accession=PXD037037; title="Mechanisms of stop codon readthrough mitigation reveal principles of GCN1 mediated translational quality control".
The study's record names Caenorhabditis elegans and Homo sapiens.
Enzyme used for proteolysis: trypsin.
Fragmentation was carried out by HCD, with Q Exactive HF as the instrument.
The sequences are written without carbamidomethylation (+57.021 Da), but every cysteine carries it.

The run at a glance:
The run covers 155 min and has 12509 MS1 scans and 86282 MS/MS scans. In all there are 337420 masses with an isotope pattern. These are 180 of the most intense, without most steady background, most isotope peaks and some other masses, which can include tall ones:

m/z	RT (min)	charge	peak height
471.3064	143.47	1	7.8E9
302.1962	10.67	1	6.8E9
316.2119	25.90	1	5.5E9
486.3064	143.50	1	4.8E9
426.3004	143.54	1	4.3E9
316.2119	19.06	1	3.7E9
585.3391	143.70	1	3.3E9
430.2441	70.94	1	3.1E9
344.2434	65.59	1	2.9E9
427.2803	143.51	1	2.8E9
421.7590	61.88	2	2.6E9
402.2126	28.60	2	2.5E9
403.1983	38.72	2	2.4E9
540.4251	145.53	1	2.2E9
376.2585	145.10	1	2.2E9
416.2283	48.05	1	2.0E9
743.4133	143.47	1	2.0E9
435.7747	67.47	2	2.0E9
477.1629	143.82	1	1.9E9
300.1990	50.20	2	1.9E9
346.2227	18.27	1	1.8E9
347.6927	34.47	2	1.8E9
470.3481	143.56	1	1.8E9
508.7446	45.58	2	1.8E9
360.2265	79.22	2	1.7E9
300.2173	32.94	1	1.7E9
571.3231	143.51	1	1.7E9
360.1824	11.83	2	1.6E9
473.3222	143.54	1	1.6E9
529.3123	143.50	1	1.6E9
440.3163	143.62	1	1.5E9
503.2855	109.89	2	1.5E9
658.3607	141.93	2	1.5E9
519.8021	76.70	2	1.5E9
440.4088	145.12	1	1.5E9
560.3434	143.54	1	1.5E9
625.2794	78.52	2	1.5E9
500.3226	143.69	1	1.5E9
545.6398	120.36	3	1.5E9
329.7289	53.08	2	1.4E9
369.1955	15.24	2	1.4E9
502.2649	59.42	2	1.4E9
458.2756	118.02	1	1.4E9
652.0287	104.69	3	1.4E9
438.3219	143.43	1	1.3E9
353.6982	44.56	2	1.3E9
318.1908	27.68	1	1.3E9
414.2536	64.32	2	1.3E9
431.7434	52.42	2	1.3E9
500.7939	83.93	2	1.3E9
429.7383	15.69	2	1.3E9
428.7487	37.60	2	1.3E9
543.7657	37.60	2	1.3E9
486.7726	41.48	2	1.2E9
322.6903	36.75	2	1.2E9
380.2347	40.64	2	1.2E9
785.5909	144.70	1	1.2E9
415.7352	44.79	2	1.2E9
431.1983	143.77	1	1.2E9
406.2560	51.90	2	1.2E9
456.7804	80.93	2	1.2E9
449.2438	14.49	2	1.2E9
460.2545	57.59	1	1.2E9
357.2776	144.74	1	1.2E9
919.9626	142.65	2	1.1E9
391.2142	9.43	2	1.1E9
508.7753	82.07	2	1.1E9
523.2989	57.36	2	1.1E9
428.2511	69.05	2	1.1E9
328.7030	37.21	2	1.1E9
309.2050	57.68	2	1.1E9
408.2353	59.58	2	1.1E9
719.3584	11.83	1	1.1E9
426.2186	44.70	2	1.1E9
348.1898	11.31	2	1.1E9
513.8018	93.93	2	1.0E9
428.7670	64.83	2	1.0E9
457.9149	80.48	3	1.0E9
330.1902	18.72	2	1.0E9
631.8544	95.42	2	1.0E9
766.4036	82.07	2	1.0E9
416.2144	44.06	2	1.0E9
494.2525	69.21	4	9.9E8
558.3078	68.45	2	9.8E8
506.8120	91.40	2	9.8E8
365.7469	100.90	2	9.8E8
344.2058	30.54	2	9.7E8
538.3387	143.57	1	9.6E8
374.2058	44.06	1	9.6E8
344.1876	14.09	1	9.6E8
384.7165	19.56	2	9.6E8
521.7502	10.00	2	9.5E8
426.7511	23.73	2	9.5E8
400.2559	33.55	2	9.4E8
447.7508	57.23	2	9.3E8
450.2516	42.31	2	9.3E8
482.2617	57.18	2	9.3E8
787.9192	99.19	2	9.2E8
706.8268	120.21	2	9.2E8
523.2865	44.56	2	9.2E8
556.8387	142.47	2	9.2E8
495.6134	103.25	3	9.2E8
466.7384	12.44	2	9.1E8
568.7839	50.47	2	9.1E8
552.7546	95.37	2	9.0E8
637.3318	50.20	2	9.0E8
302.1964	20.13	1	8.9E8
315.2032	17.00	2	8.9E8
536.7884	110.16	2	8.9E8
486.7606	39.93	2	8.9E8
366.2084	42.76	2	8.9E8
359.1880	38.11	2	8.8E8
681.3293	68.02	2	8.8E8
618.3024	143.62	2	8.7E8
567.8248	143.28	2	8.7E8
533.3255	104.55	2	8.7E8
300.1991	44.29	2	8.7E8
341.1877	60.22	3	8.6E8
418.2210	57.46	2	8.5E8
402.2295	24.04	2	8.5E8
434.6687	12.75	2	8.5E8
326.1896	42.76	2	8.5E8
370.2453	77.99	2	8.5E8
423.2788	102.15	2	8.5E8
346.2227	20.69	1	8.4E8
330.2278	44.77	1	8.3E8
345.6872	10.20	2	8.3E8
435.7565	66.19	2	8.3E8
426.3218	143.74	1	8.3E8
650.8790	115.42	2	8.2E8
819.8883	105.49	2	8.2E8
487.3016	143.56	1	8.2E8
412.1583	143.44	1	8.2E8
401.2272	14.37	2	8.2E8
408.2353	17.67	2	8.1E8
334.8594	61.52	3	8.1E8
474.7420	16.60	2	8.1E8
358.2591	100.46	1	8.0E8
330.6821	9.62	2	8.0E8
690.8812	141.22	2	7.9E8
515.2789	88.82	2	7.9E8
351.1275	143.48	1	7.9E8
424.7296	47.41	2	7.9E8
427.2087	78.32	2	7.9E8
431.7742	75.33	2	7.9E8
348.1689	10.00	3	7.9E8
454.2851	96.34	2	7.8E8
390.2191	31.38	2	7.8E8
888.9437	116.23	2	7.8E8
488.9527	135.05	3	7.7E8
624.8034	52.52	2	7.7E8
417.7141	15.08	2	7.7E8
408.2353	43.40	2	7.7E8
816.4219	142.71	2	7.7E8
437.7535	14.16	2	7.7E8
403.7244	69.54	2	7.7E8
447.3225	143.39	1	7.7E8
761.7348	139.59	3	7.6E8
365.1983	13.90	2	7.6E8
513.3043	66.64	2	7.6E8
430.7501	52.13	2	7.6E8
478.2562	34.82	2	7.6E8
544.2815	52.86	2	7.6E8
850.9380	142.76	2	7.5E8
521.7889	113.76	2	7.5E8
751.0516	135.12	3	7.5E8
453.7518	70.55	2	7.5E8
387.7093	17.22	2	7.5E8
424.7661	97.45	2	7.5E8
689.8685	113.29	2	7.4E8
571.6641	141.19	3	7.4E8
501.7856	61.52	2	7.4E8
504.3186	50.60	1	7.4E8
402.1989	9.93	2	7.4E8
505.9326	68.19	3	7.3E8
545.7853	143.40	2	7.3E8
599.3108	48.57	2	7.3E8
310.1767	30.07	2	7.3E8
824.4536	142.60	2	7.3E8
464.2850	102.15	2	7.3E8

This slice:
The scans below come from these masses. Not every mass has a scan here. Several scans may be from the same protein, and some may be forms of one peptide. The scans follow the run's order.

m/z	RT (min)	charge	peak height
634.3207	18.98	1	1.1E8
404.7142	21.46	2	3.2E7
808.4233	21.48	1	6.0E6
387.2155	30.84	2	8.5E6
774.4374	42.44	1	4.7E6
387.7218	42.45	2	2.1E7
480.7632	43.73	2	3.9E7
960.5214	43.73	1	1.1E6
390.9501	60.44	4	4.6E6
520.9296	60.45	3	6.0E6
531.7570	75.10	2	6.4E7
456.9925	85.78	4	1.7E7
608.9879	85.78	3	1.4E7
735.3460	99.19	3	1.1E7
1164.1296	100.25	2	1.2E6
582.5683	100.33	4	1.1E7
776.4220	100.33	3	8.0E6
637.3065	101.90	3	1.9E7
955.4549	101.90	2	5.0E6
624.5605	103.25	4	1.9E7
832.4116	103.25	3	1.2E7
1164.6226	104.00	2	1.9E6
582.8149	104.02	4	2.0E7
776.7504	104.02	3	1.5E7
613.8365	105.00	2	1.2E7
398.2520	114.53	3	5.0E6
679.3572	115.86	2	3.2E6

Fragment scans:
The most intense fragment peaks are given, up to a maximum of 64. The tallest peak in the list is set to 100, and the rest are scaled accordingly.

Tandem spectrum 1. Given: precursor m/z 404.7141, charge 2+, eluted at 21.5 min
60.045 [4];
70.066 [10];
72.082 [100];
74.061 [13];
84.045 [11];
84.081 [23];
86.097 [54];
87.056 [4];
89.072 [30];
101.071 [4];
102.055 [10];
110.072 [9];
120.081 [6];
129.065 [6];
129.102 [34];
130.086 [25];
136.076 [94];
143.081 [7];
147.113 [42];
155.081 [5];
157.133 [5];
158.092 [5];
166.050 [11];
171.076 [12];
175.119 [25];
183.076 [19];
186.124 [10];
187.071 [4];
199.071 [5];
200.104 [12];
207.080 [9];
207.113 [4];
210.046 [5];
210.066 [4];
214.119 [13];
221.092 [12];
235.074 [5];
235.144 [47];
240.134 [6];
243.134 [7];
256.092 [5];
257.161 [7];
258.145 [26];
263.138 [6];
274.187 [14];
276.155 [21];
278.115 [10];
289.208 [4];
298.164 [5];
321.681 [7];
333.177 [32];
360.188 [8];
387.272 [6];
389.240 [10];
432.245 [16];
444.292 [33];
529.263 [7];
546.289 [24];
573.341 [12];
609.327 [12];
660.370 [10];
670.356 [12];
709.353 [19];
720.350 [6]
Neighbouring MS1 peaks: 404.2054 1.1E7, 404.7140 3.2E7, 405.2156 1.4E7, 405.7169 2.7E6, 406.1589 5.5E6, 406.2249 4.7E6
Peptide: VYNVGEK (secure)
Source protein: Calponin-homology (CH) domain-containing protein (fln-1, U4PBJ9)
Fragment assignments:
60.045 [4] <?>;
70.066 [10] <?>;
72.082 [100] <imm V>;
74.061 [13] <?>;
84.045 [11] <imm E-H2O>;
84.081 [23] <imm K-NH3>;
86.097 [54] <?>;
87.056 [4] <imm N>;
89.072 [30] <?>;
101.071 [4] <?>;
102.055 [10] <imm E>;
110.072 [9] <?>;
120.081 [6] <?>;
129.065 [6] <?>;
129.102 [34] <y1-H2O>;
130.086 [25] <y1-NH3>;
136.076 [94] <imm Y>;
143.081 [7] <?>;
147.113 [42] <y1>;
155.081 [5] <?>;
157.133 [5] <?>;
158.092 [5] <?>;
166.050 [11] <?>;
171.076 [12] <?>;
175.119 [25] <?>;
183.076 [19] <?>;
186.124 [10] <internal NV-CO>;
187.071 [4] <internal GE>;
199.071 [5] <?>;
200.104 [12] <?>;
207.080 [9] <?>;
207.113 [4] <?>;
210.046 [5] <?>;
210.066 [4] <?>;
214.119 [13] <internal NV>;
221.092 [12] <?>;
235.074 [5] <?>;
235.144 [47] <a2>;
240.134 [6] <?>;
243.134 [7] <?>;
256.092 [5] <?>;
257.161 [7] <?>;
258.145 [26] <y2-H2O>;
263.138 [6] <b2>;
274.187 [14] <?>;
276.155 [21] <y2>;
278.115 [10] <internal YN>;
289.208 [4] <?>;
298.164 [5] <?>;
321.681 [7] <?>;
333.177 [32] <y3>;
360.188 [8] <?>;
387.272 [6] <?>;
389.240 [10] <?>;
432.245 [16] <y4>;
444.292 [33] <?>;
529.263 [7] <y5-NH3>;
546.289 [24] <y5>;
573.341 [12] <?>;
609.327 [12] <?>;
660.370 [10] <?>;
670.356 [12] <?>;
709.353 [19] <y6>;
720.350 [6] <?>

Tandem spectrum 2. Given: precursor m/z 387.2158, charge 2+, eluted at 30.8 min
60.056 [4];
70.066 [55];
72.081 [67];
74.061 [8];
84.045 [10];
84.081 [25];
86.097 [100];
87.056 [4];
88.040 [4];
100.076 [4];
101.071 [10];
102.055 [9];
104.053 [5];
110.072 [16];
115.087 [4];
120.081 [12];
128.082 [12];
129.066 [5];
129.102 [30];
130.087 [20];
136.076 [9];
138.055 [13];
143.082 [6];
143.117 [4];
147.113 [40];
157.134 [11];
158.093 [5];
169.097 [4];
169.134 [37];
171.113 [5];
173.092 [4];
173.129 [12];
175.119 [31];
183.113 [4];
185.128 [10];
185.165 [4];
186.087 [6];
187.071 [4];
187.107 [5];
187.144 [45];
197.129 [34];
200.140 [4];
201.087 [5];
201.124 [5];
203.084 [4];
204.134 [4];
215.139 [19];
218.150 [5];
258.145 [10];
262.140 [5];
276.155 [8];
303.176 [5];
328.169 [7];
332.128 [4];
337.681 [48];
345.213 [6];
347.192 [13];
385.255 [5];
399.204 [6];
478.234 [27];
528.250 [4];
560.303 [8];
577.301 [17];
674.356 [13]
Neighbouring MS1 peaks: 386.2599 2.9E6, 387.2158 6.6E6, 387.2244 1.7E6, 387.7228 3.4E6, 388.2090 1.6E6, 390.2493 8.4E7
Peptide: VPVMAEK (secure)
Source protein: Calponin-homology (CH) domain-containing protein (fln-1, U4PBJ9)
Fragment assignments:
60.056 [4] <?>;
70.066 [55] <imm P>;
72.081 [67] <imm V>;
74.061 [8] <?>;
84.045 [10] <imm E-H2O>;
84.081 [25] <imm K-NH3>;
86.097 [100] <?>;
87.056 [4] <?>;
88.040 [4] <?>;
100.076 [4] <?>;
101.071 [10] <?>;
102.055 [9] <imm E>;
104.053 [5] <imm M>;
110.072 [16] <?>;
115.087 [4] <?>;
120.081 [12] <?>;
128.082 [12] <?>;
129.066 [5] <?>;
129.102 [30] <y1-H2O>;
130.087 [20] <y1-NH3>;
136.076 [9] <?>;
138.055 [13] <?>;
143.082 [6] <?>;
143.117 [4] <?>;
147.113 [40] <y1>;
157.134 [11] <?>;
158.093 [5] <?>;
169.097 [4] <?>;
169.134 [37] <a2>;
171.113 [5] <?>;
173.092 [4] <internal AE-CO>;
173.129 [12] <?>;
175.119 [31] <?>;
183.113 [4] <?>;
185.128 [10] <?>;
185.165 [4] <?>;
186.087 [6] <?>;
187.071 [4] <?>;
187.107 [5] <?>;
187.144 [45] <?>;
197.129 [34] <b2>;
200.140 [4] <?>;
201.087 [5] <internal AE>;
201.124 [5] <?>;
203.084 [4] <internal MA>;
204.134 [4] <?>;
215.139 [19] <?>;
218.150 [5] <?>;
258.145 [10] <y2-H2O>;
262.140 [5] <?>;
276.155 [8] <y2>;
303.176 [5] <?>;
328.169 [7] <internal PVM>;
332.128 [4] <internal MAE>;
337.681 [48] <y6++>;
345.213 [6] <?>;
347.192 [13] <y3>;
385.255 [5] <?>;
399.204 [6] <internal PVMA>;
478.234 [27] <y4>;
528.250 [4] <internal PVMAE>;
560.303 [8] <?>;
577.301 [17] <y5>;
674.356 [13] <y6>

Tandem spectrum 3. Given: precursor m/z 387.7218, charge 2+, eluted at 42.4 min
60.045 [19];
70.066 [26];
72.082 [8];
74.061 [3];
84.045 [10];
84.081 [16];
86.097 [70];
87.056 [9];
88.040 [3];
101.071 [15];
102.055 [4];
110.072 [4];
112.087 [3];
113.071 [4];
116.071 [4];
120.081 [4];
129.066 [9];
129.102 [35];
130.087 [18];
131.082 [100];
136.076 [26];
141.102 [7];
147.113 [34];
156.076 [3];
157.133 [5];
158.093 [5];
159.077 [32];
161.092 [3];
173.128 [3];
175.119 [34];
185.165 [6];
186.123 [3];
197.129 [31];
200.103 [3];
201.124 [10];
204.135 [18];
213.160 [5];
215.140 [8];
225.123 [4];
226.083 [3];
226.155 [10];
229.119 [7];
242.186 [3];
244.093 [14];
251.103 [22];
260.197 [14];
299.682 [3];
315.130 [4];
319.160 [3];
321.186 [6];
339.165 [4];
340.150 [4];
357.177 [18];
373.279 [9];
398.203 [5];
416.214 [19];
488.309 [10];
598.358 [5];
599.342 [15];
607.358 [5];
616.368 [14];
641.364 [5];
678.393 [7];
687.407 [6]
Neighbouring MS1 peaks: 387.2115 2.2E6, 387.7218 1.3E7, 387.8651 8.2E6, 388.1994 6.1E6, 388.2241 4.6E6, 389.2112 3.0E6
Peptide: SAQDLLK (secure)
Source protein: Calponin-homology (CH) domain-containing protein (fln-1, U4PBJ9)
Fragment assignments:
60.045 [19] <a1>;
70.066 [26] <?>;
72.082 [8] <?>;
74.061 [3] <?>;
84.045 [10] <imm Q-NH3>;
84.081 [16] <imm K-NH3>;
86.097 [70] <imm L/I>;
87.056 [9] <?>;
88.040 [3] <imm D>;
101.071 [15] <imm Q>;
102.055 [4] <?>;
110.072 [4] <?>;
112.087 [3] <?>;
113.071 [4] <?>;
116.071 [4] <?>;
120.081 [4] <?>;
129.066 [9] <?>;
129.102 [35] <y1-H2O>;
130.087 [18] <y1-NH3>;
131.082 [100] <a2>;
136.076 [26] <?>;
141.102 [7] <?>;
147.113 [34] <y1>;
156.076 [3] <?>;
157.133 [5] <?>;
158.093 [5] <?>;
159.077 [32] <b2>;
161.092 [3] <?>;
173.128 [3] <?>;
175.119 [34] <?>;
185.165 [6] <?>;
186.123 [3] <?>;
197.129 [31] <?>;
200.103 [3] <internal AQ>;
201.124 [10] <internal DL-CO>;
204.135 [18] <?>;
213.160 [5] <?>;
215.140 [8] <?>;
225.123 [4] <?>;
226.083 [3] <?>;
226.155 [10] <?>;
229.119 [7] <internal DL>;
242.186 [3] <y2-H2O>;
244.093 [14] <internal QD>;
251.103 [22] <?>;
260.197 [14] <y2>;
299.682 [3] <y5-H2O++>;
315.130 [4] <internal AQD>;
319.160 [3] <?>;
321.186 [6] <?>;
339.165 [4] <?>;
340.150 [4] <?>;
357.177 [18] <internal QDL>;
373.279 [9] <y3>;
398.203 [5] <?>;
416.214 [19] <?>;
488.309 [10] <y4>;
598.358 [5] <y5-H2O>;
599.342 [15] <y5-NH3>;
607.358 [5] <?>;
616.368 [14] <y5>;
641.364 [5] <?>;
678.393 [7] <?>;
687.407 [6] <y6>

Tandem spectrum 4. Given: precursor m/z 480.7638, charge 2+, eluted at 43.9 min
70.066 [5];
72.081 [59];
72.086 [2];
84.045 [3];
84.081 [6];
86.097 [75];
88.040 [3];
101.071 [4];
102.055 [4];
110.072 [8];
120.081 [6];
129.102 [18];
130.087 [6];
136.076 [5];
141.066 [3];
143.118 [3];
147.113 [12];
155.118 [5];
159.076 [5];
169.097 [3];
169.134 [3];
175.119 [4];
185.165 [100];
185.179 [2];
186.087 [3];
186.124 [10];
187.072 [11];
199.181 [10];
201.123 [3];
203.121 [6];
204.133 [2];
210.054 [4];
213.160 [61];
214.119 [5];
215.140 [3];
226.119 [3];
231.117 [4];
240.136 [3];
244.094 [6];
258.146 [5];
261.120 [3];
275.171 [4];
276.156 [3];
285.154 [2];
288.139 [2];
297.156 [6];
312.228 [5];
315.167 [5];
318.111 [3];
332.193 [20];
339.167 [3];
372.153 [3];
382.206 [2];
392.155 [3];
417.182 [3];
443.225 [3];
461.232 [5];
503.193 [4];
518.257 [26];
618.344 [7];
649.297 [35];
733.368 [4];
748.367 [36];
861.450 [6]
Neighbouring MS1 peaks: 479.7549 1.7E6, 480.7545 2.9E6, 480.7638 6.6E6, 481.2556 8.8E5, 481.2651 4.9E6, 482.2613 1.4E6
Peptide: VLVMGEGQK (secure)
Source protein: Calponin-homology (CH) domain-containing protein (fln-1, U4PBJ9)
Fragment assignments:
70.066 [5] <?>;
72.081 [59] <imm V>;
72.086 [2] <?>;
84.045 [3] <imm E-H2O>;
84.081 [6] <imm K-NH3>;
86.097 [75] <imm L/I>;
88.040 [3] <?>;
101.071 [4] <imm Q>;
102.055 [4] <imm E>;
110.072 [8] <?>;
120.081 [6] <?>;
129.102 [18] <y1-H2O>;
130.087 [6] <y1-NH3>;
136.076 [5] <?>;
141.066 [3] <?>;
143.118 [3] <?>;
147.113 [12] <y1>;
155.118 [5] <?>;
159.076 [5] <internal GE-CO>;
169.097 [3] <?>;
169.134 [3] <?>;
175.119 [4] <?>;
185.165 [100] <a2>;
185.179 [2] <?>;
186.087 [3] <internal GQ>;
186.124 [10] <?>;
187.072 [11] <internal GE>;
199.181 [10] <?>;
201.123 [3] <?>;
203.121 [6] <internal VM-CO>;
204.133 [2] <?>;
210.054 [4] <?>;
213.160 [61] <b2>;
214.119 [5] <?>;
215.140 [3] <?>;
226.119 [3] <?>;
231.117 [4] <internal VM>;
240.136 [3] <?>;
244.094 [6] <internal GEG>;
258.146 [5] <y2-NH3>;
261.120 [3] <?>;
275.171 [4] <y2>;
276.156 [3] <?>;
285.154 [2] <?>;
288.139 [2] <internal VMG>;
297.156 [6] <?>;
312.228 [5] <b3>;
315.167 [5] <y3-NH3>;
318.111 [3] <internal MGE>;
332.193 [20] <y3>;
339.167 [3] <?>;
372.153 [3] <internal GEGQ>;
382.206 [2] <?>;
392.155 [3] <?>;
417.182 [3] <internal VMGE>;
443.225 [3] <y4-H2O>;
461.232 [5] <y4>;
503.193 [4] <?>;
518.257 [26] <y5>;
618.344 [7] <?>;
649.297 [35] <y6>;
733.368 [4] <?>;
748.367 [36] <y7>;
861.450 [6] <y8>

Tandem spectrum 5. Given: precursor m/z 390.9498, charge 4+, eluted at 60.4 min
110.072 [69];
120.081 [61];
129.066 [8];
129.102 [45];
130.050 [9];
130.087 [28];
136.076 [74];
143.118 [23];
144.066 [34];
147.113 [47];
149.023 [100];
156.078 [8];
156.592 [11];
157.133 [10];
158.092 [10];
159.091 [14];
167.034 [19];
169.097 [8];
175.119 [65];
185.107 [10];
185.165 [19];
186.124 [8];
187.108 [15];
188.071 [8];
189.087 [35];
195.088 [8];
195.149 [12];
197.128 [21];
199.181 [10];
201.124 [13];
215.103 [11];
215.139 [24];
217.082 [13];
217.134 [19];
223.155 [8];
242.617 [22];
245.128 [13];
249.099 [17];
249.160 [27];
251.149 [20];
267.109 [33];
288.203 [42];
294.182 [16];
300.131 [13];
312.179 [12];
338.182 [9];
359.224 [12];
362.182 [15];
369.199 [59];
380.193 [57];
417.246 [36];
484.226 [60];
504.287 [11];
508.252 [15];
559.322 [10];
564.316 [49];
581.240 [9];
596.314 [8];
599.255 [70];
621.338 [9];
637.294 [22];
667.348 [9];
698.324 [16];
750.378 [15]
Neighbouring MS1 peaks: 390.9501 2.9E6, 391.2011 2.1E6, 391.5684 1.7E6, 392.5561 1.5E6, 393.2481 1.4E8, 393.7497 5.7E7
Peptide: LEHIQELVDN(deam)GHR (secure)
Source protein: Calponin-homology (CH) domain-containing protein (fln-1, U4PBJ9)
Fragment assignments:
110.072 [69] <imm H>;
120.081 [61] <?>;
129.066 [8] <?>;
129.102 [45] <?>;
130.050 [9] <?>;
130.087 [28] <?>;
136.076 [74] <?>;
143.118 [23] <?>;
144.066 [34] <?>;
147.113 [47] <?>;
149.023 [100] <?>;
156.078 [8] <?>;
156.592 [11] <y2++>;
157.133 [10] <?>;
158.092 [10] <y1-NH3>;
159.091 [14] <?>;
167.034 [19] <?>;
169.097 [8] <?>;
175.119 [65] <y1>;
185.107 [10] <y3++>;
185.165 [19] <?>;
186.124 [8] <?>;
187.108 [15] <?>;
188.071 [8] <?>;
189.087 [35] <?>;
195.088 [8] <?>;
195.149 [12] <?>;
197.128 [21] <?>;
199.181 [10] <?>;
201.124 [13] <?>;
215.103 [11] <?>;
215.139 [24] <a2>;
217.082 [13] <?>;
217.134 [19] <?>;
223.155 [8] <?>;
242.617 [22] <y4++>;
245.128 [13] <?>;
249.099 [17] <?>;
249.160 [27] <?>;
251.149 [20] <?>;
267.109 [33] <?>;
288.203 [42] <?>;
294.182 [16] <?>;
300.131 [13] <y5++>;
312.179 [12] <y2>;
338.182 [9] <?>;
359.224 [12] <?>;
362.182 [15] <b3-H2O>;
369.199 [59] <y3>;
380.193 [57] <b3>;
417.246 [36] <?>;
484.226 [60] <y4>;
504.287 [11] <?>;
508.252 [15] <internal EHIQ>;
559.322 [10] <?>;
564.316 [49] <?>;
581.240 [9] <y5-H2O>;
596.314 [8] <?>;
599.255 [70] <y5>;
621.338 [9] <b5>;
637.294 [22] <?>;
667.348 [9] <?>;
698.324 [16] <y6>;
750.378 [15] <b6>

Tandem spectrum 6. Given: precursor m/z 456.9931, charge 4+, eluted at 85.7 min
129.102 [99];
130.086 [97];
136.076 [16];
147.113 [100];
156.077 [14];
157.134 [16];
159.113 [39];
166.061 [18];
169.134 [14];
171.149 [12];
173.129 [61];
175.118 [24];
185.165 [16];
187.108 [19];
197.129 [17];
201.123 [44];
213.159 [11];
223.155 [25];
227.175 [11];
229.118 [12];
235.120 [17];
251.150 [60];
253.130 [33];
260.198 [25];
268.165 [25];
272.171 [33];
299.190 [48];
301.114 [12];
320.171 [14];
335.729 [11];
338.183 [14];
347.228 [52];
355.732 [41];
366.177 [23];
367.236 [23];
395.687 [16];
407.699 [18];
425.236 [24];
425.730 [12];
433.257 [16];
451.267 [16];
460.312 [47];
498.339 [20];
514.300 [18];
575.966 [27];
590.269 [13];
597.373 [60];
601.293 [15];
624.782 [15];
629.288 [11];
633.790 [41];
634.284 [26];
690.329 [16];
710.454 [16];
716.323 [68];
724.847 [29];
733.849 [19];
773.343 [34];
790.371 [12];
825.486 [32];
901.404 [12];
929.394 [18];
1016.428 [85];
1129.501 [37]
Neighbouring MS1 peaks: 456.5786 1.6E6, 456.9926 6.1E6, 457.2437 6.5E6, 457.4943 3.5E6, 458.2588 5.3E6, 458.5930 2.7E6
Peptide: VSIRDEDGQDIHLSLK (secure)
Source protein: Calponin-homology (CH) domain-containing protein (fln-1, U4PBJ9)
Fragment assignments:
129.102 [99] <y1-H2O>;
130.086 [97] <y1-NH3>;
136.076 [16] <?>;
147.113 [100] <y1>;
156.077 [14] <?>;
157.134 [16] <?>;
159.113 [39] <a2>;
166.061 [18] <?>;
169.134 [14] <?>;
171.149 [12] <?>;
173.129 [61] <?>;
175.118 [24] <?>;
185.165 [16] <?>;
187.108 [19] <b2>;
197.129 [17] <?>;
201.123 [44] <?>;
213.159 [11] <?>;
223.155 [25] <?>;
227.175 [11] <?>;
229.118 [12] <?>;
235.120 [17] <?>;
251.150 [60] <?>;
253.130 [33] <?>;
260.198 [25] <y2>;
268.165 [25] <?>;
272.171 [33] <?>;
299.190 [48] <y5++>;
301.114 [12] <internal DGQ>;
320.171 [14] <internal HLS-H2O>;
335.729 [11] <?>;
338.183 [14] <internal HLS>;
347.228 [52] <y3>;
355.732 [41] <y6++>;
366.177 [23] <internal DIH>;
367.236 [23] <?>;
395.687 [16] <?>;
407.699 [18] <?>;
425.236 [24] <?>;
425.730 [12] <?>;
433.257 [16] <?>;
451.267 [16] <internal IHLS>;
460.312 [47] <y4>;
498.339 [20] <?>;
514.300 [18] <?>;
575.966 [27] <y15+++>;
590.269 [13] <?>;
597.373 [60] <y5>;
601.293 [15] <?>;
624.782 [15] <?>;
629.288 [11] <?>;
633.790 [41] <?>;
634.284 [26] <?>;
690.329 [16] <?>;
710.454 [16] <y6>;
716.323 [68] <?>;
724.847 [29] <?>;
733.849 [19] <?>;
773.343 [34] <?>;
790.371 [12] <?>;
825.486 [32] <y7>;
901.404 [12] <?>;
929.394 [18] <?>;
1016.428 [85] <?>;
1129.501 [37] <?>

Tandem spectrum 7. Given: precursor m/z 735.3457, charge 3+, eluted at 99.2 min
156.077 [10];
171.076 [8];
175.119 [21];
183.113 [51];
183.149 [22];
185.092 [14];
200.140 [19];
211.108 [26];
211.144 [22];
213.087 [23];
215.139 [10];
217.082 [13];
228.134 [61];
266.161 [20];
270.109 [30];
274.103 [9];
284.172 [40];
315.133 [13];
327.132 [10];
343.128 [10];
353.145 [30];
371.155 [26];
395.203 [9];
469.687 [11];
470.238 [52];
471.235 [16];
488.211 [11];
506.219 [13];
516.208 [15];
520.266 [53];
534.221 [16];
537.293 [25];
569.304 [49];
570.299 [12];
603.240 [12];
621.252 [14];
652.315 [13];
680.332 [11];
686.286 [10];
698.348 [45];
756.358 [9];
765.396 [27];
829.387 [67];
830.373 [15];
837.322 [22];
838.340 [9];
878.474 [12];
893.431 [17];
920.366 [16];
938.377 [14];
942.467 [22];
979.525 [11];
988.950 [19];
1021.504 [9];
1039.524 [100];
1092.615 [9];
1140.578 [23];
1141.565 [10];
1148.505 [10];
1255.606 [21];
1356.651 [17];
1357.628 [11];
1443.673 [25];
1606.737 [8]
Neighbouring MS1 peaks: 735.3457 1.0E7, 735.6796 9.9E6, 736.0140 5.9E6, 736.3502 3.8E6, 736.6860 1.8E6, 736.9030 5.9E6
Peptide: INPDGTYSTDTPLMEVGEHK (secure)
Source protein: Calponin-homology (CH) domain-containing protein (fln-1, U4PBJ9)
Fragment assignments:
156.077 [10] <?>;
171.076 [8] <?>;
175.119 [21] <?>;
183.113 [51] <?>;
183.149 [22] <internal PL-CO>;
185.092 [14] <internal PD-CO>;
200.140 [19] <a2>;
211.108 [26] <b2-NH3>;
211.144 [22] <internal PL>;
213.087 [23] <internal PD>;
215.139 [10] <?>;
217.082 [13] <internal TD>;
228.134 [61] <b2>;
266.161 [20] <y2-H2O>;
270.109 [30] <internal PDG>;
274.103 [9] <internal DGT>;
284.172 [40] <y2>;
315.133 [13] <?>;
327.132 [10] <internal NPD>;
343.128 [10] <?>;
353.145 [30] <?>;
371.155 [26] <internal PDGT>;
395.203 [9] <y3-H2O>;
469.687 [11] <?>;
470.238 [52] <y4>;
471.235 [16] <?>;
488.211 [11] <?>;
506.219 [13] <?>;
516.208 [15] <?>;
520.266 [53] <y9++>;
534.221 [16] <internal PDGTY>;
537.293 [25] <?>;
569.304 [49] <y5>;
570.299 [12] <internal PLMEV>;
603.240 [12] <?>;
621.252 [14] <internal PDGTYS>;
652.315 [13] <?>;
680.332 [11] <y6-H2O>;
686.286 [10] <?>;
698.348 [45] <y6>;
756.358 [9] <?>;
765.396 [27] <?>;
829.387 [67] <y7>;
830.373 [15] <b8-H2O>;
837.322 [22] <?>;
838.340 [9] <?>;
878.474 [12] <?>;
893.431 [17] <?>;
920.366 [16] <?>;
938.377 [14] <?>;
942.467 [22] <y8>;
979.525 [11] <?>;
988.950 [19] <y18++>;
1021.504 [9] <?>;
1039.524 [100] <y9>;
1092.615 [9] <?>;
1140.578 [23] <y10>;
1141.565 [10] <?>;
1148.505 [10] <?>;
1255.606 [21] <y11>;
1356.651 [17] <y12>;
1357.628 [11] <b13-H2O>;
1443.673 [25] <y13>;
1606.737 [8] <y14>

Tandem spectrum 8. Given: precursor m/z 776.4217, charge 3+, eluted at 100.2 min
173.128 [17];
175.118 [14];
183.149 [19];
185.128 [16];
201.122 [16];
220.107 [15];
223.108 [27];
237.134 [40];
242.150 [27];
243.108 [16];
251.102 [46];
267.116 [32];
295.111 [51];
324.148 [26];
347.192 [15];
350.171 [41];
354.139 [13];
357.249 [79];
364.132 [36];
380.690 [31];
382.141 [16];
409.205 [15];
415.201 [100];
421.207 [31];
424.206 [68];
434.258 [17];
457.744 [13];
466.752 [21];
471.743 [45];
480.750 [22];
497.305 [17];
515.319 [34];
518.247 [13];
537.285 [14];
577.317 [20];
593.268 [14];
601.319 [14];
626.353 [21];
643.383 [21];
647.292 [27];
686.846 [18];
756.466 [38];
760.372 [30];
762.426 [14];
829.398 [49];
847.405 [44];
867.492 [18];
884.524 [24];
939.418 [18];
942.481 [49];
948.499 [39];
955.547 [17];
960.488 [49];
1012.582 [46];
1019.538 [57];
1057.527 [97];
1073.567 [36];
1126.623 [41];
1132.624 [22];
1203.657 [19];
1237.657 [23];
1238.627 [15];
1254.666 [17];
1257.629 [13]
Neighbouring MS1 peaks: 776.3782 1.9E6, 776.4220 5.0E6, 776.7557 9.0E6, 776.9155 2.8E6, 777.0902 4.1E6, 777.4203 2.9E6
Peptide: VHGSHELSILQNGAQLQGTPIK (secure)
Source protein: Calponin-homology (CH) domain-containing protein (fln-1, U4PBJ9)
Fragment assignments:
173.128 [17] <internal LS-CO>;
175.118 [14] <?>;
183.149 [19] <?>;
185.128 [16] <?>;
201.122 [16] <internal LS>;
220.107 [15] <?>;
223.108 [27] <?>;
237.134 [40] <b2>;
242.150 [27] <internal LQ>;
243.108 [16] <internal QN>;
251.102 [46] <?>;
267.116 [32] <?>;
295.111 [51] <?>;
324.148 [26] <b6++>;
347.192 [15] <?>;
350.171 [41] <?>;
354.139 [13] <internal SHE>;
357.249 [79] <y3>;
364.132 [36] <?>;
380.690 [31] <b7++>;
382.141 [16] <?>;
409.205 [15] <?>;
415.201 [100] <b8-H2O++>;
421.207 [31] <?>;
424.206 [68] <b8++>;
434.258 [17] <?>;
457.744 [13] <?>;
466.752 [21] <?>;
471.743 [45] <b9-H2O++>;
480.750 [22] <b9++>;
497.305 [17] <y5-H2O>;
515.319 [34] <y5>;
518.247 [13] <b5>;
537.285 [14] <b10++>;
577.317 [20] <?>;
593.268 [14] <?>;
601.319 [14] <b11++>;
626.353 [21] <y6-NH3>;
643.383 [21] <y6>;
647.292 [27] <b6>;
686.846 [18] <b13++>;
756.466 [38] <y7>;
760.372 [30] <b7>;
762.426 [14] <?>;
829.398 [49] <b8-H2O>;
847.405 [44] <b8>;
867.492 [18] <y8-NH3>;
884.524 [24] <y8>;
939.418 [18] <?>;
942.481 [49] <b9-H2O>;
948.499 [39] <?>;
955.547 [17] <y9>;
960.488 [49] <b9>;
1012.582 [46] <y10>;
1019.538 [57] <?>;
1057.527 [97] <?>;
1073.567 [36] <b10>;
1126.623 [41] <y11>;
1132.624 [22] <?>;
1203.657 [19] <?>;
1237.657 [23] <y12-NH3>;
1238.627 [15] <?>;
1254.666 [17] <y12>;
1257.629 [13] <?>
Likely also present: SYVAIAGEGSAITSVK [z=2] - 251.102 = b2, 350.171 = b3, 421.207 = b4, 434.258 = y4, 948.499 = y10, 1019.538 = y11, 1132.624 = y12, 1203.657 = y13

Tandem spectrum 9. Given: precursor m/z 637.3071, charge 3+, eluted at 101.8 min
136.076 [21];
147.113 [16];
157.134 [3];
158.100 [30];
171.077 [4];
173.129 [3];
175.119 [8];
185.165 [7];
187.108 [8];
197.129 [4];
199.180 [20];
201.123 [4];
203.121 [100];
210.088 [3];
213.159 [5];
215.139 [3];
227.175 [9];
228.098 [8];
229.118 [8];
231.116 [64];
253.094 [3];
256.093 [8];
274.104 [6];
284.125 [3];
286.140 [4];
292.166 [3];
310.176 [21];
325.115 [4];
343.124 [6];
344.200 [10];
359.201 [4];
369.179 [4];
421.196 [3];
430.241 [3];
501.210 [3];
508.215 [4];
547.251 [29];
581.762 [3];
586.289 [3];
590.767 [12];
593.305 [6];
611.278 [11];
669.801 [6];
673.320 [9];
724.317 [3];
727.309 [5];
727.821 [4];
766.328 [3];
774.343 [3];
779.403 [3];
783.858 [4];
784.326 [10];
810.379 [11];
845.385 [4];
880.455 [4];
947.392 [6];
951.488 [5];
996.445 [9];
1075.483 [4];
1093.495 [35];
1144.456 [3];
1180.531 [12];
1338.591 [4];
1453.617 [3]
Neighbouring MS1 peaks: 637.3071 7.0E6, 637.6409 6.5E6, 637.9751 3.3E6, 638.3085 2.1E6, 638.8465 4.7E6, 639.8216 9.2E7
Peptide: MVILDGTSPGEHSFEYK (secure)
Source protein: Calponin-homology (CH) domain-containing protein (fln-1, U4PBJ9)
Fragment assignments:
136.076 [21] <imm Y>;
147.113 [16] <y1>;
157.134 [3] <?>;
158.100 [30] <?>;
171.077 [4] <?>;
173.129 [3] <?>;
175.119 [8] <?>;
185.165 [7] <internal VI-CO>;
187.108 [8] <?>;
197.129 [4] <?>;
199.180 [20] <internal IL-CO>;
201.123 [4] <internal LD-CO>;
203.121 [100] <a2>;
210.088 [3] <?>;
213.159 [5] <internal VI>;
215.139 [3] <?>;
227.175 [9] <internal IL>;
228.098 [8] <?>;
229.118 [8] <internal LD>;
231.116 [64] <b2>;
253.094 [3] <?>;
256.093 [8] <internal DGT-H2O>;
274.104 [6] <internal DGT>;
284.125 [3] <internal PGE>;
286.140 [4] <internal LDG>;
292.166 [3] <y2-H2O>;
310.176 [21] <y2>;
325.115 [4] <?>;
343.124 [6] <?>;
344.200 [10] <b3>;
359.201 [4] <?>;
369.179 [4] <?>;
421.196 [3] <?>;
430.241 [3] <?>;
501.210 [3] <internal EHSF>;
508.215 [4] <internal PGEHS>;
547.251 [29] <y9++>;
581.762 [3] <y10-H2O++>;
586.289 [3] <y4>;
590.767 [12] <y10++>;
593.305 [6] <?>;
611.278 [11] <?>;
669.801 [6] <y12++>;
673.320 [9] <y5>;
724.317 [3] <?>;
727.309 [5] <y13++>;
727.821 [4] <?>;
766.328 [3] <?>;
774.343 [3] <?>;
779.403 [3] <?>;
783.858 [4] <y14++>;
784.326 [10] <?>;
810.379 [11] <y6>;
845.385 [4] <?>;
880.455 [4] <?>;
947.392 [6] <?>;
951.488 [5] <?>;
996.445 [9] <y8>;
1075.483 [4] <y9-H2O>;
1093.495 [35] <y9>;
1144.456 [3] <?>;
1180.531 [12] <y10>;
1338.591 [4] <y12>;
1453.617 [3] <y13>

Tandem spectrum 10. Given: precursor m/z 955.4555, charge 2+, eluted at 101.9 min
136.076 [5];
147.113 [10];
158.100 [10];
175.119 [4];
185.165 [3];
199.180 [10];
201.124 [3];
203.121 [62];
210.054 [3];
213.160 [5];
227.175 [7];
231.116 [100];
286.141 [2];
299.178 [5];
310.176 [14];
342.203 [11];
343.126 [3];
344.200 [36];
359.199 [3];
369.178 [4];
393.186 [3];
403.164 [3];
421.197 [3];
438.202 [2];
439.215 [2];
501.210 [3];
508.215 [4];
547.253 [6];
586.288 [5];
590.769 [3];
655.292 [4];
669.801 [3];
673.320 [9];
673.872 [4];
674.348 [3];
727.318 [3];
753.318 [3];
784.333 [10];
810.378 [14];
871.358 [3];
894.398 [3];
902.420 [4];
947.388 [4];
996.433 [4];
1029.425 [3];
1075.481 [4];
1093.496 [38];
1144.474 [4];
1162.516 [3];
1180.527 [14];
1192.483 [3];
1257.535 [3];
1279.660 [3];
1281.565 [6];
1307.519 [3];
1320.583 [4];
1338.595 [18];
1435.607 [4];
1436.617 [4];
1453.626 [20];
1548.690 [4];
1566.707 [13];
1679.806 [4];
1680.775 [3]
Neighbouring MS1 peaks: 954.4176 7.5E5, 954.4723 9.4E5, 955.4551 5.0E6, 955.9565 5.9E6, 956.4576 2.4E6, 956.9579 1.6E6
Same neutral mass as scan 9, in a different charge state and at about the same time. The peaks in common include scan 9's y9, y9++, y10, y10++, y12, y12++, y13 and y13++.
Peptide: MVILDGTSPGEHSFEYK (secure)
Source protein: Calponin-homology (CH) domain-containing protein (fln-1, U4PBJ9)
Fragment assignments:
136.076 [5] <imm Y>;
147.113 [10] <y1>;
158.100 [10] <?>;
175.119 [4] <?>;
185.165 [3] <internal VI-CO>;
199.180 [10] <internal IL-CO>;
201.124 [3] <?>;
203.121 [62] <a2>;
210.054 [3] <?>;
213.160 [5] <internal VI>;
227.175 [7] <internal IL>;
231.116 [100] <b2>;
286.141 [2] <internal LDG>;
299.178 [5] <?>;
310.176 [14] <y2>;
342.203 [11] <internal ILD>;
343.126 [3] <?>;
344.200 [36] <b3>;
359.199 [3] <?>;
369.178 [4] <?>;
393.186 [3] <?>;
403.164 [3] <?>;
421.197 [3] <?>;
438.202 [2] <?>;
439.215 [2] <y3>;
501.210 [3] <internal EHSF>;
508.215 [4] <internal PGEHS>;
547.253 [6] <y9++>;
586.288 [5] <y4>;
590.769 [3] <y10++>;
655.292 [4] <?>;
669.801 [3] <y12++>;
673.320 [9] <y5>;
673.872 [4] <?>;
674.348 [3] <?>;
727.318 [3] <y13++>;
753.318 [3] <?>;
784.333 [10] <?>;
810.378 [14] <y6>;
871.358 [3] <?>;
894.398 [3] <?>;
902.420 [4] <?>;
947.388 [4] <?>;
996.433 [4] <y8>;
1029.425 [3] <?>;
1075.481 [4] <y9-H2O>;
1093.496 [38] <y9>;
1144.474 [4] <?>;
1162.516 [3] <y10-H2O>;
1180.527 [14] <y10>;
1192.483 [3] <?>;
1257.535 [3] <?>;
1279.660 [3] <?>;
1281.565 [6] <y11>;
1307.519 [3] <?>;
1320.583 [4] <y12-H2O>;
1338.595 [18] <y12>;
1435.607 [4] <y13-H2O>;
1436.617 [4] <y13-H2O 13C>;
1453.626 [20] <y13>;
1548.690 [4] <y14-H2O>;
1566.707 [13] <y14>;
1679.806 [4] <y15>;
1680.775 [3] <?>

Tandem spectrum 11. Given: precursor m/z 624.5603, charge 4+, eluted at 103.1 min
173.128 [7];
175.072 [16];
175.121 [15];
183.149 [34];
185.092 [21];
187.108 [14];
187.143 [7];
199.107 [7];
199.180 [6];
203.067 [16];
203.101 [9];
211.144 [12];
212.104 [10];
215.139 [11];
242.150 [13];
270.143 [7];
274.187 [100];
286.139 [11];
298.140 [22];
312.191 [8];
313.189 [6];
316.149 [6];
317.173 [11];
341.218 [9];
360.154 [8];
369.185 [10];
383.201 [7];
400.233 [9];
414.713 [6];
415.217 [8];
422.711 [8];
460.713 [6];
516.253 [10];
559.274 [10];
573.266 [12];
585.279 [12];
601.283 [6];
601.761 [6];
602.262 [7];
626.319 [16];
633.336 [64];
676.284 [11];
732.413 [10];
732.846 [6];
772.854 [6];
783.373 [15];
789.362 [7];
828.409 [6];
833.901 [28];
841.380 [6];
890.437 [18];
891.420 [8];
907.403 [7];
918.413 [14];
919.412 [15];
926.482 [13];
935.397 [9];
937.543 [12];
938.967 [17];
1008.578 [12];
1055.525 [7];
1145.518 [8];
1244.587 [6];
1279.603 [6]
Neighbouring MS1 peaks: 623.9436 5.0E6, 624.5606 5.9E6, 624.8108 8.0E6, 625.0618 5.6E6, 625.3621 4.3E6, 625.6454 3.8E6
Peptide: DSLTTTPITTNASHEGHVPFDVR (secure)
Source protein: Calponin-homology (CH) domain-containing protein (fln-1, U4PBJ9)
Fragment assignments:
173.128 [7] <?>;
175.072 [16] <a2>;
175.121 [15] <y1>;
183.149 [34] <internal PI-CO>;
185.092 [21] <internal TT-H2O>;
187.108 [14] <?>;
187.143 [7] <internal LT-CO>;
199.107 [7] <internal TP>;
199.180 [6] <?>;
203.067 [16] <b2>;
203.101 [9] <internal TT>;
211.144 [12] <internal PI>;
212.104 [10] <?>;
215.139 [11] <internal LT>;
242.150 [13] <?>;
270.143 [7] <?>;
274.187 [100] <y2>;
286.139 [11] <?>;
298.140 [22] <b3-H2O>;
312.191 [8] <internal TPI>;
313.189 [6] <?>;
316.149 [6] <b3>;
317.173 [11] <y5++>;
341.218 [9] <?>;
360.154 [8] <internal PFD>;
369.185 [10] <?>;
383.201 [7] <?>;
400.233 [9] <?>;
414.713 [6] <?>;
415.217 [8] <?>;
422.711 [8] <?>;
460.713 [6] <?>;
516.253 [10] <?>;
559.274 [10] <?>;
573.266 [12] <?>;
585.279 [12] <?>;
601.283 [6] <b6-H2O>;
601.761 [6] <?>;
602.262 [7] <?>;
626.319 [16] <y17+++>;
633.336 [64] <y5>;
676.284 [11] <?>;
732.413 [10] <y6>;
732.846 [6] <y13++>;
772.854 [6] <?>;
783.373 [15] <y14++>;
789.362 [7] <?>;
828.409 [6] <?>;
833.901 [28] <y15++>;
841.380 [6] <?>;
890.437 [18] <y16++>;
891.420 [8] <?>;
907.403 [7] <?>;
918.413 [14] <?>;
919.412 [15] <?>;
926.482 [13] <y8>;
935.397 [9] <?>;
937.543 [12] <?>;
938.967 [17] <y17++>;
1008.578 [12] <?>;
1055.525 [7] <y9>;
1145.518 [8] <?>;
1244.587 [6] <?>;
1279.603 [6] <y11>

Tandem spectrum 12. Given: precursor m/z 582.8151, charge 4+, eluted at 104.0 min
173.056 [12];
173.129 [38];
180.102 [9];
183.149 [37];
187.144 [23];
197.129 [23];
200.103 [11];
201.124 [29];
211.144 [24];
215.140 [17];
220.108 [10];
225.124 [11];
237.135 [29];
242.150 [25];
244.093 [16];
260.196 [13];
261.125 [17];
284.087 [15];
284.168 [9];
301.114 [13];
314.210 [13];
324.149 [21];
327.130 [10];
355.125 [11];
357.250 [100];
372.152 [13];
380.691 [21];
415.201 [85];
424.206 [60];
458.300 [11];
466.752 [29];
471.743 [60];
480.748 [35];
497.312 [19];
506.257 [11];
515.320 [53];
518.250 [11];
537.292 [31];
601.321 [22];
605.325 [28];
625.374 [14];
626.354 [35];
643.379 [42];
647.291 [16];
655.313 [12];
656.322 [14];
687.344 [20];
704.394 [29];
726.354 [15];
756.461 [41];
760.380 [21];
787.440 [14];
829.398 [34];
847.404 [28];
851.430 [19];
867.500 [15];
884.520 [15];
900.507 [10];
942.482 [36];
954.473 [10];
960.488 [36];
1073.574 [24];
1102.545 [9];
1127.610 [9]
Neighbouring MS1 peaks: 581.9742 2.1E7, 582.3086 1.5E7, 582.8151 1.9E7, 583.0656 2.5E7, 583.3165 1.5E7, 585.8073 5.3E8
Relative to scan 8, the neutral mass is about 0.99 Da heavier. Recurring here: that scan's b10, b10++, b11++, y3, y5, y6, y7 and y8. Moved by the same mass, divided by the ion's charge: scan 8's b13++ to 687.344, y11 to 1127.610.
Peptide: VHGSHELSILQN(deam)GAQLQGTPIK (probable)
Source protein: Calponin-homology (CH) domain-containing protein (fln-1, U4PBJ9)
Fragment assignments:
173.056 [12] <internal N(deam)G>;
173.129 [38] <internal LS-CO>;
180.102 [9] <?>;
183.149 [37] <internal PI-CO>;
187.144 [23] <?>;
197.129 [23] <?>;
200.103 [11] <internal AQ>;
201.124 [29] <internal LS>;
211.144 [24] <internal PI>;
215.140 [17] <?>;
220.108 [10] <?>;
225.124 [11] <?>;
237.135 [29] <b2>;
242.150 [25] <internal LQ>;
244.093 [16] <internal QN(deam)>;
260.196 [13] <y2>;
261.125 [17] <?>;
284.087 [15] <?>;
284.168 [9] <?>;
301.114 [13] <internal QN(deam)G>;
314.210 [13] <internal LSI>;
324.149 [21] <b6++>;
327.130 [10] <?>;
355.125 [11] <?>;
357.250 [100] <y3>;
372.152 [13] <internal QN(deam)GA>;
380.691 [21] <b7++>;
415.201 [85] <b8-H2O++>;
424.206 [60] <b8++>;
458.300 [11] <y4>;
466.752 [29] <?>;
471.743 [60] <b9-H2O++>;
480.748 [35] <b9++>;
497.312 [19] <y5-H2O>;
506.257 [11] <?>;
515.320 [53] <y5>;
518.250 [11] <b5>;
537.292 [31] <b10++>;
601.321 [22] <b11++>;
605.325 [28] <?>;
625.374 [14] <y6-H2O>;
626.354 [35] <y6-NH3>;
643.379 [42] <y6>;
647.291 [16] <b6>;
655.313 [12] <?>;
656.322 [14] <?>;
687.344 [20] <b13++>;
704.394 [29] <?>;
726.354 [15] <?>;
756.461 [41] <y7>;
760.380 [21] <b7>;
787.440 [14] <?>;
829.398 [34] <b8-H2O>;
847.404 [28] <b8>;
851.430 [19] <?>;
867.500 [15] <y8-NH3>;
884.520 [15] <y8>;
900.507 [10] <?>;
942.482 [36] <b9-H2O>;
954.473 [10] <?>;
960.488 [36] <b9>;
1073.574 [24] <b10>;
1102.545 [9] <?>;
1127.610 [9] <y11>

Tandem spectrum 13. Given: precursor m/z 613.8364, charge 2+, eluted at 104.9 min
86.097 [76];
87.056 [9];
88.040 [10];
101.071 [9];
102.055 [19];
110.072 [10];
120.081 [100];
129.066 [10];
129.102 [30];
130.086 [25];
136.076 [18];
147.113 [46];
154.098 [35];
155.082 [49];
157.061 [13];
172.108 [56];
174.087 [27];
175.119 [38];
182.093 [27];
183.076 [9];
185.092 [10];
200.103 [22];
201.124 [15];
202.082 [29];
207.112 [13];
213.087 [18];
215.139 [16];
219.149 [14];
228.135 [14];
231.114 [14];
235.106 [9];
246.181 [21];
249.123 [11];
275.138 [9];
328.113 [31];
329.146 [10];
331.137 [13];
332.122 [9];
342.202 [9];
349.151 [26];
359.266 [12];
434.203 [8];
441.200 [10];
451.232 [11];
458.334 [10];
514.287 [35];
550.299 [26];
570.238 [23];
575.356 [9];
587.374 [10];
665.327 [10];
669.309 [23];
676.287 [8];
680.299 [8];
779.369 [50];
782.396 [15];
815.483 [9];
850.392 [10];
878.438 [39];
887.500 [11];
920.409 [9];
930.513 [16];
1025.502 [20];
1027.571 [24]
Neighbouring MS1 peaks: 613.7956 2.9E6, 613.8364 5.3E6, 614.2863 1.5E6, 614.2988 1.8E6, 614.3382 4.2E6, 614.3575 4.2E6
Peptide: QAPDDLEVLVK (secure)
Source protein: Calponin-homology (CH) domain-containing protein (fln-1, U4PBJ9)
Fragment assignments:
86.097 [76] <imm L/I>;
87.056 [9] <?>;
88.040 [10] <imm D>;
101.071 [9] <a1>;
102.055 [19] <imm E>;
110.072 [10] <?>;
120.081 [100] <?>;
129.066 [10] <?>;
129.102 [30] <y1-H2O>;
130.086 [25] <y1-NH3>;
136.076 [18] <?>;
147.113 [46] <y1>;
154.098 [35] <?>;
155.082 [49] <?>;
157.061 [13] <?>;
172.108 [56] <a2>;
174.087 [27] <?>;
175.119 [38] <?>;
182.093 [27] <b2-H2O>;
183.076 [9] <b2-NH3>;
185.092 [10] <?>;
200.103 [22] <b2>;
201.124 [15] <?>;
202.082 [29] <?>;
207.112 [13] <?>;
213.087 [18] <?>;
215.139 [16] <?>;
219.149 [14] <?>;
228.135 [14] <?>;
231.114 [14] <?>;
235.106 [9] <?>;
246.181 [21] <y2>;
249.123 [11] <?>;
275.138 [9] <?>;
328.113 [31] <internal PDD>;
329.146 [10] <?>;
331.137 [13] <?>;
332.122 [9] <?>;
342.202 [9] <internal LEV>;
349.151 [26] <?>;
359.266 [12] <y3>;
434.203 [8] <?>;
441.200 [10] <internal PDDL>;
451.232 [11] <?>;
458.334 [10] <y4>;
514.287 [35] <y9++>;
550.299 [26] <?>;
570.238 [23] <internal PDDLE>;
575.356 [9] <?>;
587.374 [10] <y5>;
665.327 [10] <?>;
669.309 [23] <internal PDDLEV>;
676.287 [8] <?>;
680.299 [8] <?>;
779.369 [50] <?>;
782.396 [15] <?>;
815.483 [9] <y7>;
850.392 [10] <b8-H2O>;
878.438 [39] <?>;
887.500 [11] <?>;
920.409 [9] <?>;
930.513 [16] <y8>;
1025.502 [20] <?>;
1027.571 [24] <y9>

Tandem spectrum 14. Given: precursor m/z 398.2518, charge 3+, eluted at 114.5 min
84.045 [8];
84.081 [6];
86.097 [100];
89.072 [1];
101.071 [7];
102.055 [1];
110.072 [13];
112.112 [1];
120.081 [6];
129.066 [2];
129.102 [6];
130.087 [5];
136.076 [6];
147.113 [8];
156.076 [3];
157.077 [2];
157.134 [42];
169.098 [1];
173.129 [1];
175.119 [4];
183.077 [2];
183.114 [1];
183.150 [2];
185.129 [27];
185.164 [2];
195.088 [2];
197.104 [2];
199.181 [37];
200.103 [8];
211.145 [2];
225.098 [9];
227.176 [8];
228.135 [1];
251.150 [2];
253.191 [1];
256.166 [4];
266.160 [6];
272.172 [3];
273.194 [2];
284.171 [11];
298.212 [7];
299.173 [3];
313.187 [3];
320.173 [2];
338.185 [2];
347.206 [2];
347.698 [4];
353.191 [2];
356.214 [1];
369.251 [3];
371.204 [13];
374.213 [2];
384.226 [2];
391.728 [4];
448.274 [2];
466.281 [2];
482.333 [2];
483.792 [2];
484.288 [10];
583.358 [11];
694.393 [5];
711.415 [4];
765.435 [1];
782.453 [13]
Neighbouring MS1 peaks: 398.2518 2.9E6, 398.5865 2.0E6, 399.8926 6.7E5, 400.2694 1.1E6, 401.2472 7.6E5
Peptide: LIALAQVLSHK (secure)
Source protein: Calponin-homology (CH) domain-containing protein (fln-1, U4PBJ9)
Fragment assignments:
84.045 [8] <imm Q-NH3>;
84.081 [6] <imm K-NH3>;
86.097 [100] <imm L/I>;
89.072 [1] <?>;
101.071 [7] <imm Q>;
102.055 [1] <?>;
110.072 [13] <imm H>;
112.112 [1] <?>;
120.081 [6] <?>;
129.066 [2] <?>;
129.102 [6] <y1-H2O>;
130.087 [5] <y1-NH3>;
136.076 [6] <?>;
147.113 [8] <y1>;
156.076 [3] <?>;
157.077 [2] <?>;
157.134 [42] <internal IA-CO>;
169.098 [1] <?>;
173.129 [1] <?>;
175.119 [4] <?>;
183.077 [2] <?>;
183.114 [1] <?>;
183.150 [2] <?>;
185.129 [27] <internal IA>;
185.164 [2] <?>;
195.088 [2] <?>;
197.104 [2] <internal SH-CO>;
199.181 [37] <a2>;
200.103 [8] <internal AQ>;
211.145 [2] <?>;
225.098 [9] <internal SH>;
227.176 [8] <b2>;
228.135 [1] <internal QV>;
251.150 [2] <?>;
253.191 [1] <?>;
256.166 [4] <internal ALA>;
266.160 [6] <y2-H2O>;
272.172 [3] <?>;
273.194 [2] <?>;
284.171 [11] <y2>;
298.212 [7] <b3>;
299.173 [3] <internal AQV>;
313.187 [3] <internal LAQ>;
320.173 [2] <internal LSH-H2O>;
338.185 [2] <internal LSH>;
347.206 [2] <y6-H2O++>;
347.698 [4] <y6-NH3++>;
353.191 [2] <y3-H2O>;
356.214 [1] <y6++>;
369.251 [3] <internal IALA>;
371.204 [13] <y3>;
374.213 [2] <?>;
384.226 [2] <internal ALAQ>;
391.728 [4] <y7++>;
448.274 [2] <y8++>;
466.281 [2] <y4-H2O>;
482.333 [2] <b5>;
483.792 [2] <y9++>;
484.288 [10] <y4>;
583.358 [11] <y5>;
694.393 [5] <y6-NH3>;
711.415 [4] <y6>;
765.435 [1] <y7-NH3>;
782.453 [13] <y7>

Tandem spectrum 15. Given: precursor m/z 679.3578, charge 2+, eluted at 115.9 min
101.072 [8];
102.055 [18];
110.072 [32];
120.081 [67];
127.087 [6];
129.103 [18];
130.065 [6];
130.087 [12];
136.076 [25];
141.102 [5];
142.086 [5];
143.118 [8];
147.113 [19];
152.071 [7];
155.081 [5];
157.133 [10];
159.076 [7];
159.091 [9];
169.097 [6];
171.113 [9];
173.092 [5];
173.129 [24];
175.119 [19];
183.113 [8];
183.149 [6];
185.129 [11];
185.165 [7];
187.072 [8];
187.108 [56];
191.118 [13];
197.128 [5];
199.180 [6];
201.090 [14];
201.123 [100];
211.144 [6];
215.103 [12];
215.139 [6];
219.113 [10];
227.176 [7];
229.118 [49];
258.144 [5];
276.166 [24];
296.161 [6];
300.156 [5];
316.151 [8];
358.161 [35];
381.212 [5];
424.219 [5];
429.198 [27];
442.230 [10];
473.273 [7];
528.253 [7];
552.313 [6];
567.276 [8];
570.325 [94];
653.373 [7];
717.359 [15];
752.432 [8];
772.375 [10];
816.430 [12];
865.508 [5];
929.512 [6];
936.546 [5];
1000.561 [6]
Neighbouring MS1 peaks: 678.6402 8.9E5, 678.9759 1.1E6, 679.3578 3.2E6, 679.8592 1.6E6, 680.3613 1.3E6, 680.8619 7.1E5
Peptide: DLEAIVM(ox)PPTQK (secure)
Source protein: Calponin-homology (CH) domain-containing protein (fln-1, U4PBJ9)
Fragment assignments:
101.072 [8] <imm Q>;
102.055 [18] <imm E>;
110.072 [32] <?>;
120.081 [67] <?>;
127.087 [6] <?>;
129.103 [18] <y1-H2O>;
130.065 [6] <?>;
130.087 [12] <y1-NH3>;
136.076 [25] <?>;
141.102 [5] <?>;
142.086 [5] <?>;
143.118 [8] <?>;
147.113 [19] <y1>;
152.071 [7] <?>;
155.081 [5] <?>;
157.133 [10] <internal AI-CO>;
159.076 [7] <?>;
159.091 [9] <?>;
169.097 [6] <?>;
171.113 [9] <?>;
173.092 [5] <?>;
173.129 [24] <?>;
175.119 [19] <?>;
183.113 [8] <?>;
183.149 [6] <?>;
185.129 [11] <internal AI>;
185.165 [7] <?>;
187.072 [8] <?>;
187.108 [56] <?>;
191.118 [13] <?>;
197.128 [5] <?>;
199.180 [6] <?>;
201.090 [14] <?>;
201.123 [100] <a2>;
211.144 [6] <?>;
215.103 [12] <?>;
215.139 [6] <?>;
219.113 [10] <?>;
227.176 [7] <?>;
229.118 [49] <b2>;
258.144 [5] <y2-NH3>;
276.166 [24] <?>;
296.161 [6] <internal PPT>;
300.156 [5] <?>;
316.151 [8] <?>;
358.161 [35] <b3>;
381.212 [5] <?>;
424.219 [5] <internal PPTQ>;
429.198 [27] <b4>;
442.230 [10] <?>;
473.273 [7] <y4>;
528.253 [7] <?>;
552.313 [6] <y5-H2O>;
567.276 [8] <?>;
570.325 [94] <y5>;
653.373 [7] <?>;
717.359 [15] <y6>;
752.432 [8] <y7-CH4SO>;
772.375 [10] <?>;
816.430 [12] <y7>;
865.508 [5] <?>;
929.512 [6] <y8>;
936.546 [5] <y9-CH4SO>;
1000.561 [6] <?>

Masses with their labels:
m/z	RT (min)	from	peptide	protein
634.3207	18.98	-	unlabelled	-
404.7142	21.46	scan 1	VYNVGEK	fln-1
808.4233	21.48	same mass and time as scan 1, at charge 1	VYNVGEK	fln-1
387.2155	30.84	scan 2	VPVMAEK	fln-1
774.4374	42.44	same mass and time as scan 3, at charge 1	SAQDLLK	fln-1
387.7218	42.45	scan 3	SAQDLLK	fln-1
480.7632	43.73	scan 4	VLVMGEGQK	fln-1
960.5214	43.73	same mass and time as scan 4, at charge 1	VLVMGEGQK	fln-1
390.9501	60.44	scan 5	LEHIQELVDN(deam)GHR	fln-1
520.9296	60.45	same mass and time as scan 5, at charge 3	LEHIQELVDN(deam)GHR	fln-1
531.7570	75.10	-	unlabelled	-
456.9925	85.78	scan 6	VSIRDEDGQDIHLSLK	fln-1
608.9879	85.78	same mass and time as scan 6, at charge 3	VSIRDEDGQDIHLSLK	fln-1
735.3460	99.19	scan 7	INPDGTYSTDTPLMEVGEHK	fln-1
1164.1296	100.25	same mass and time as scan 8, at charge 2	VHGSHELSILQNGAQLQGTPIK	fln-1
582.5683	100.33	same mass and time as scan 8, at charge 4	VHGSHELSILQNGAQLQGTPIK	fln-1
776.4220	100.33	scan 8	VHGSHELSILQNGAQLQGTPIK	fln-1
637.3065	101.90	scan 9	MVILDGTSPGEHSFEYK	fln-1
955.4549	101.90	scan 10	MVILDGTSPGEHSFEYK	fln-1
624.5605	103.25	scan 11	DSLTTTPITTNASHEGHVPFDVR	fln-1
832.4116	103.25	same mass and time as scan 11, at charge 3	DSLTTTPITTNASHEGHVPFDVR	fln-1
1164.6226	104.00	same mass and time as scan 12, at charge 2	VHGSHELSILQN(deam)GAQLQGTPIK	fln-1
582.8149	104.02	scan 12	VHGSHELSILQN(deam)GAQLQGTPIK	fln-1
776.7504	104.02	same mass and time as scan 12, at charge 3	VHGSHELSILQN(deam)GAQLQGTPIK	fln-1
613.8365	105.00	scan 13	QAPDDLEVLVK	fln-1
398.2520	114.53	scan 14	LIALAQVLSHK	fln-1
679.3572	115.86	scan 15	DLEAIVM(ox)PPTQK	fln-1

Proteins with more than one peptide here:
- Scans 1, 2, 3, 4, 5, 6, 7, 8, 9, 10, 11, 12, 13, 14 and 15: 13 peptides of Calponin-homology (CH) domain-containing protein (fln-1, U4PBJ9). These scans cover residues 60-70, 217-223, 294-309, 401-417, 520-530, 656-662, 886-905, 1133-1155, 1215-1221, 1276-1288, 1418-1429, 1451-1472 and 1565-1573 of its 2259 residues.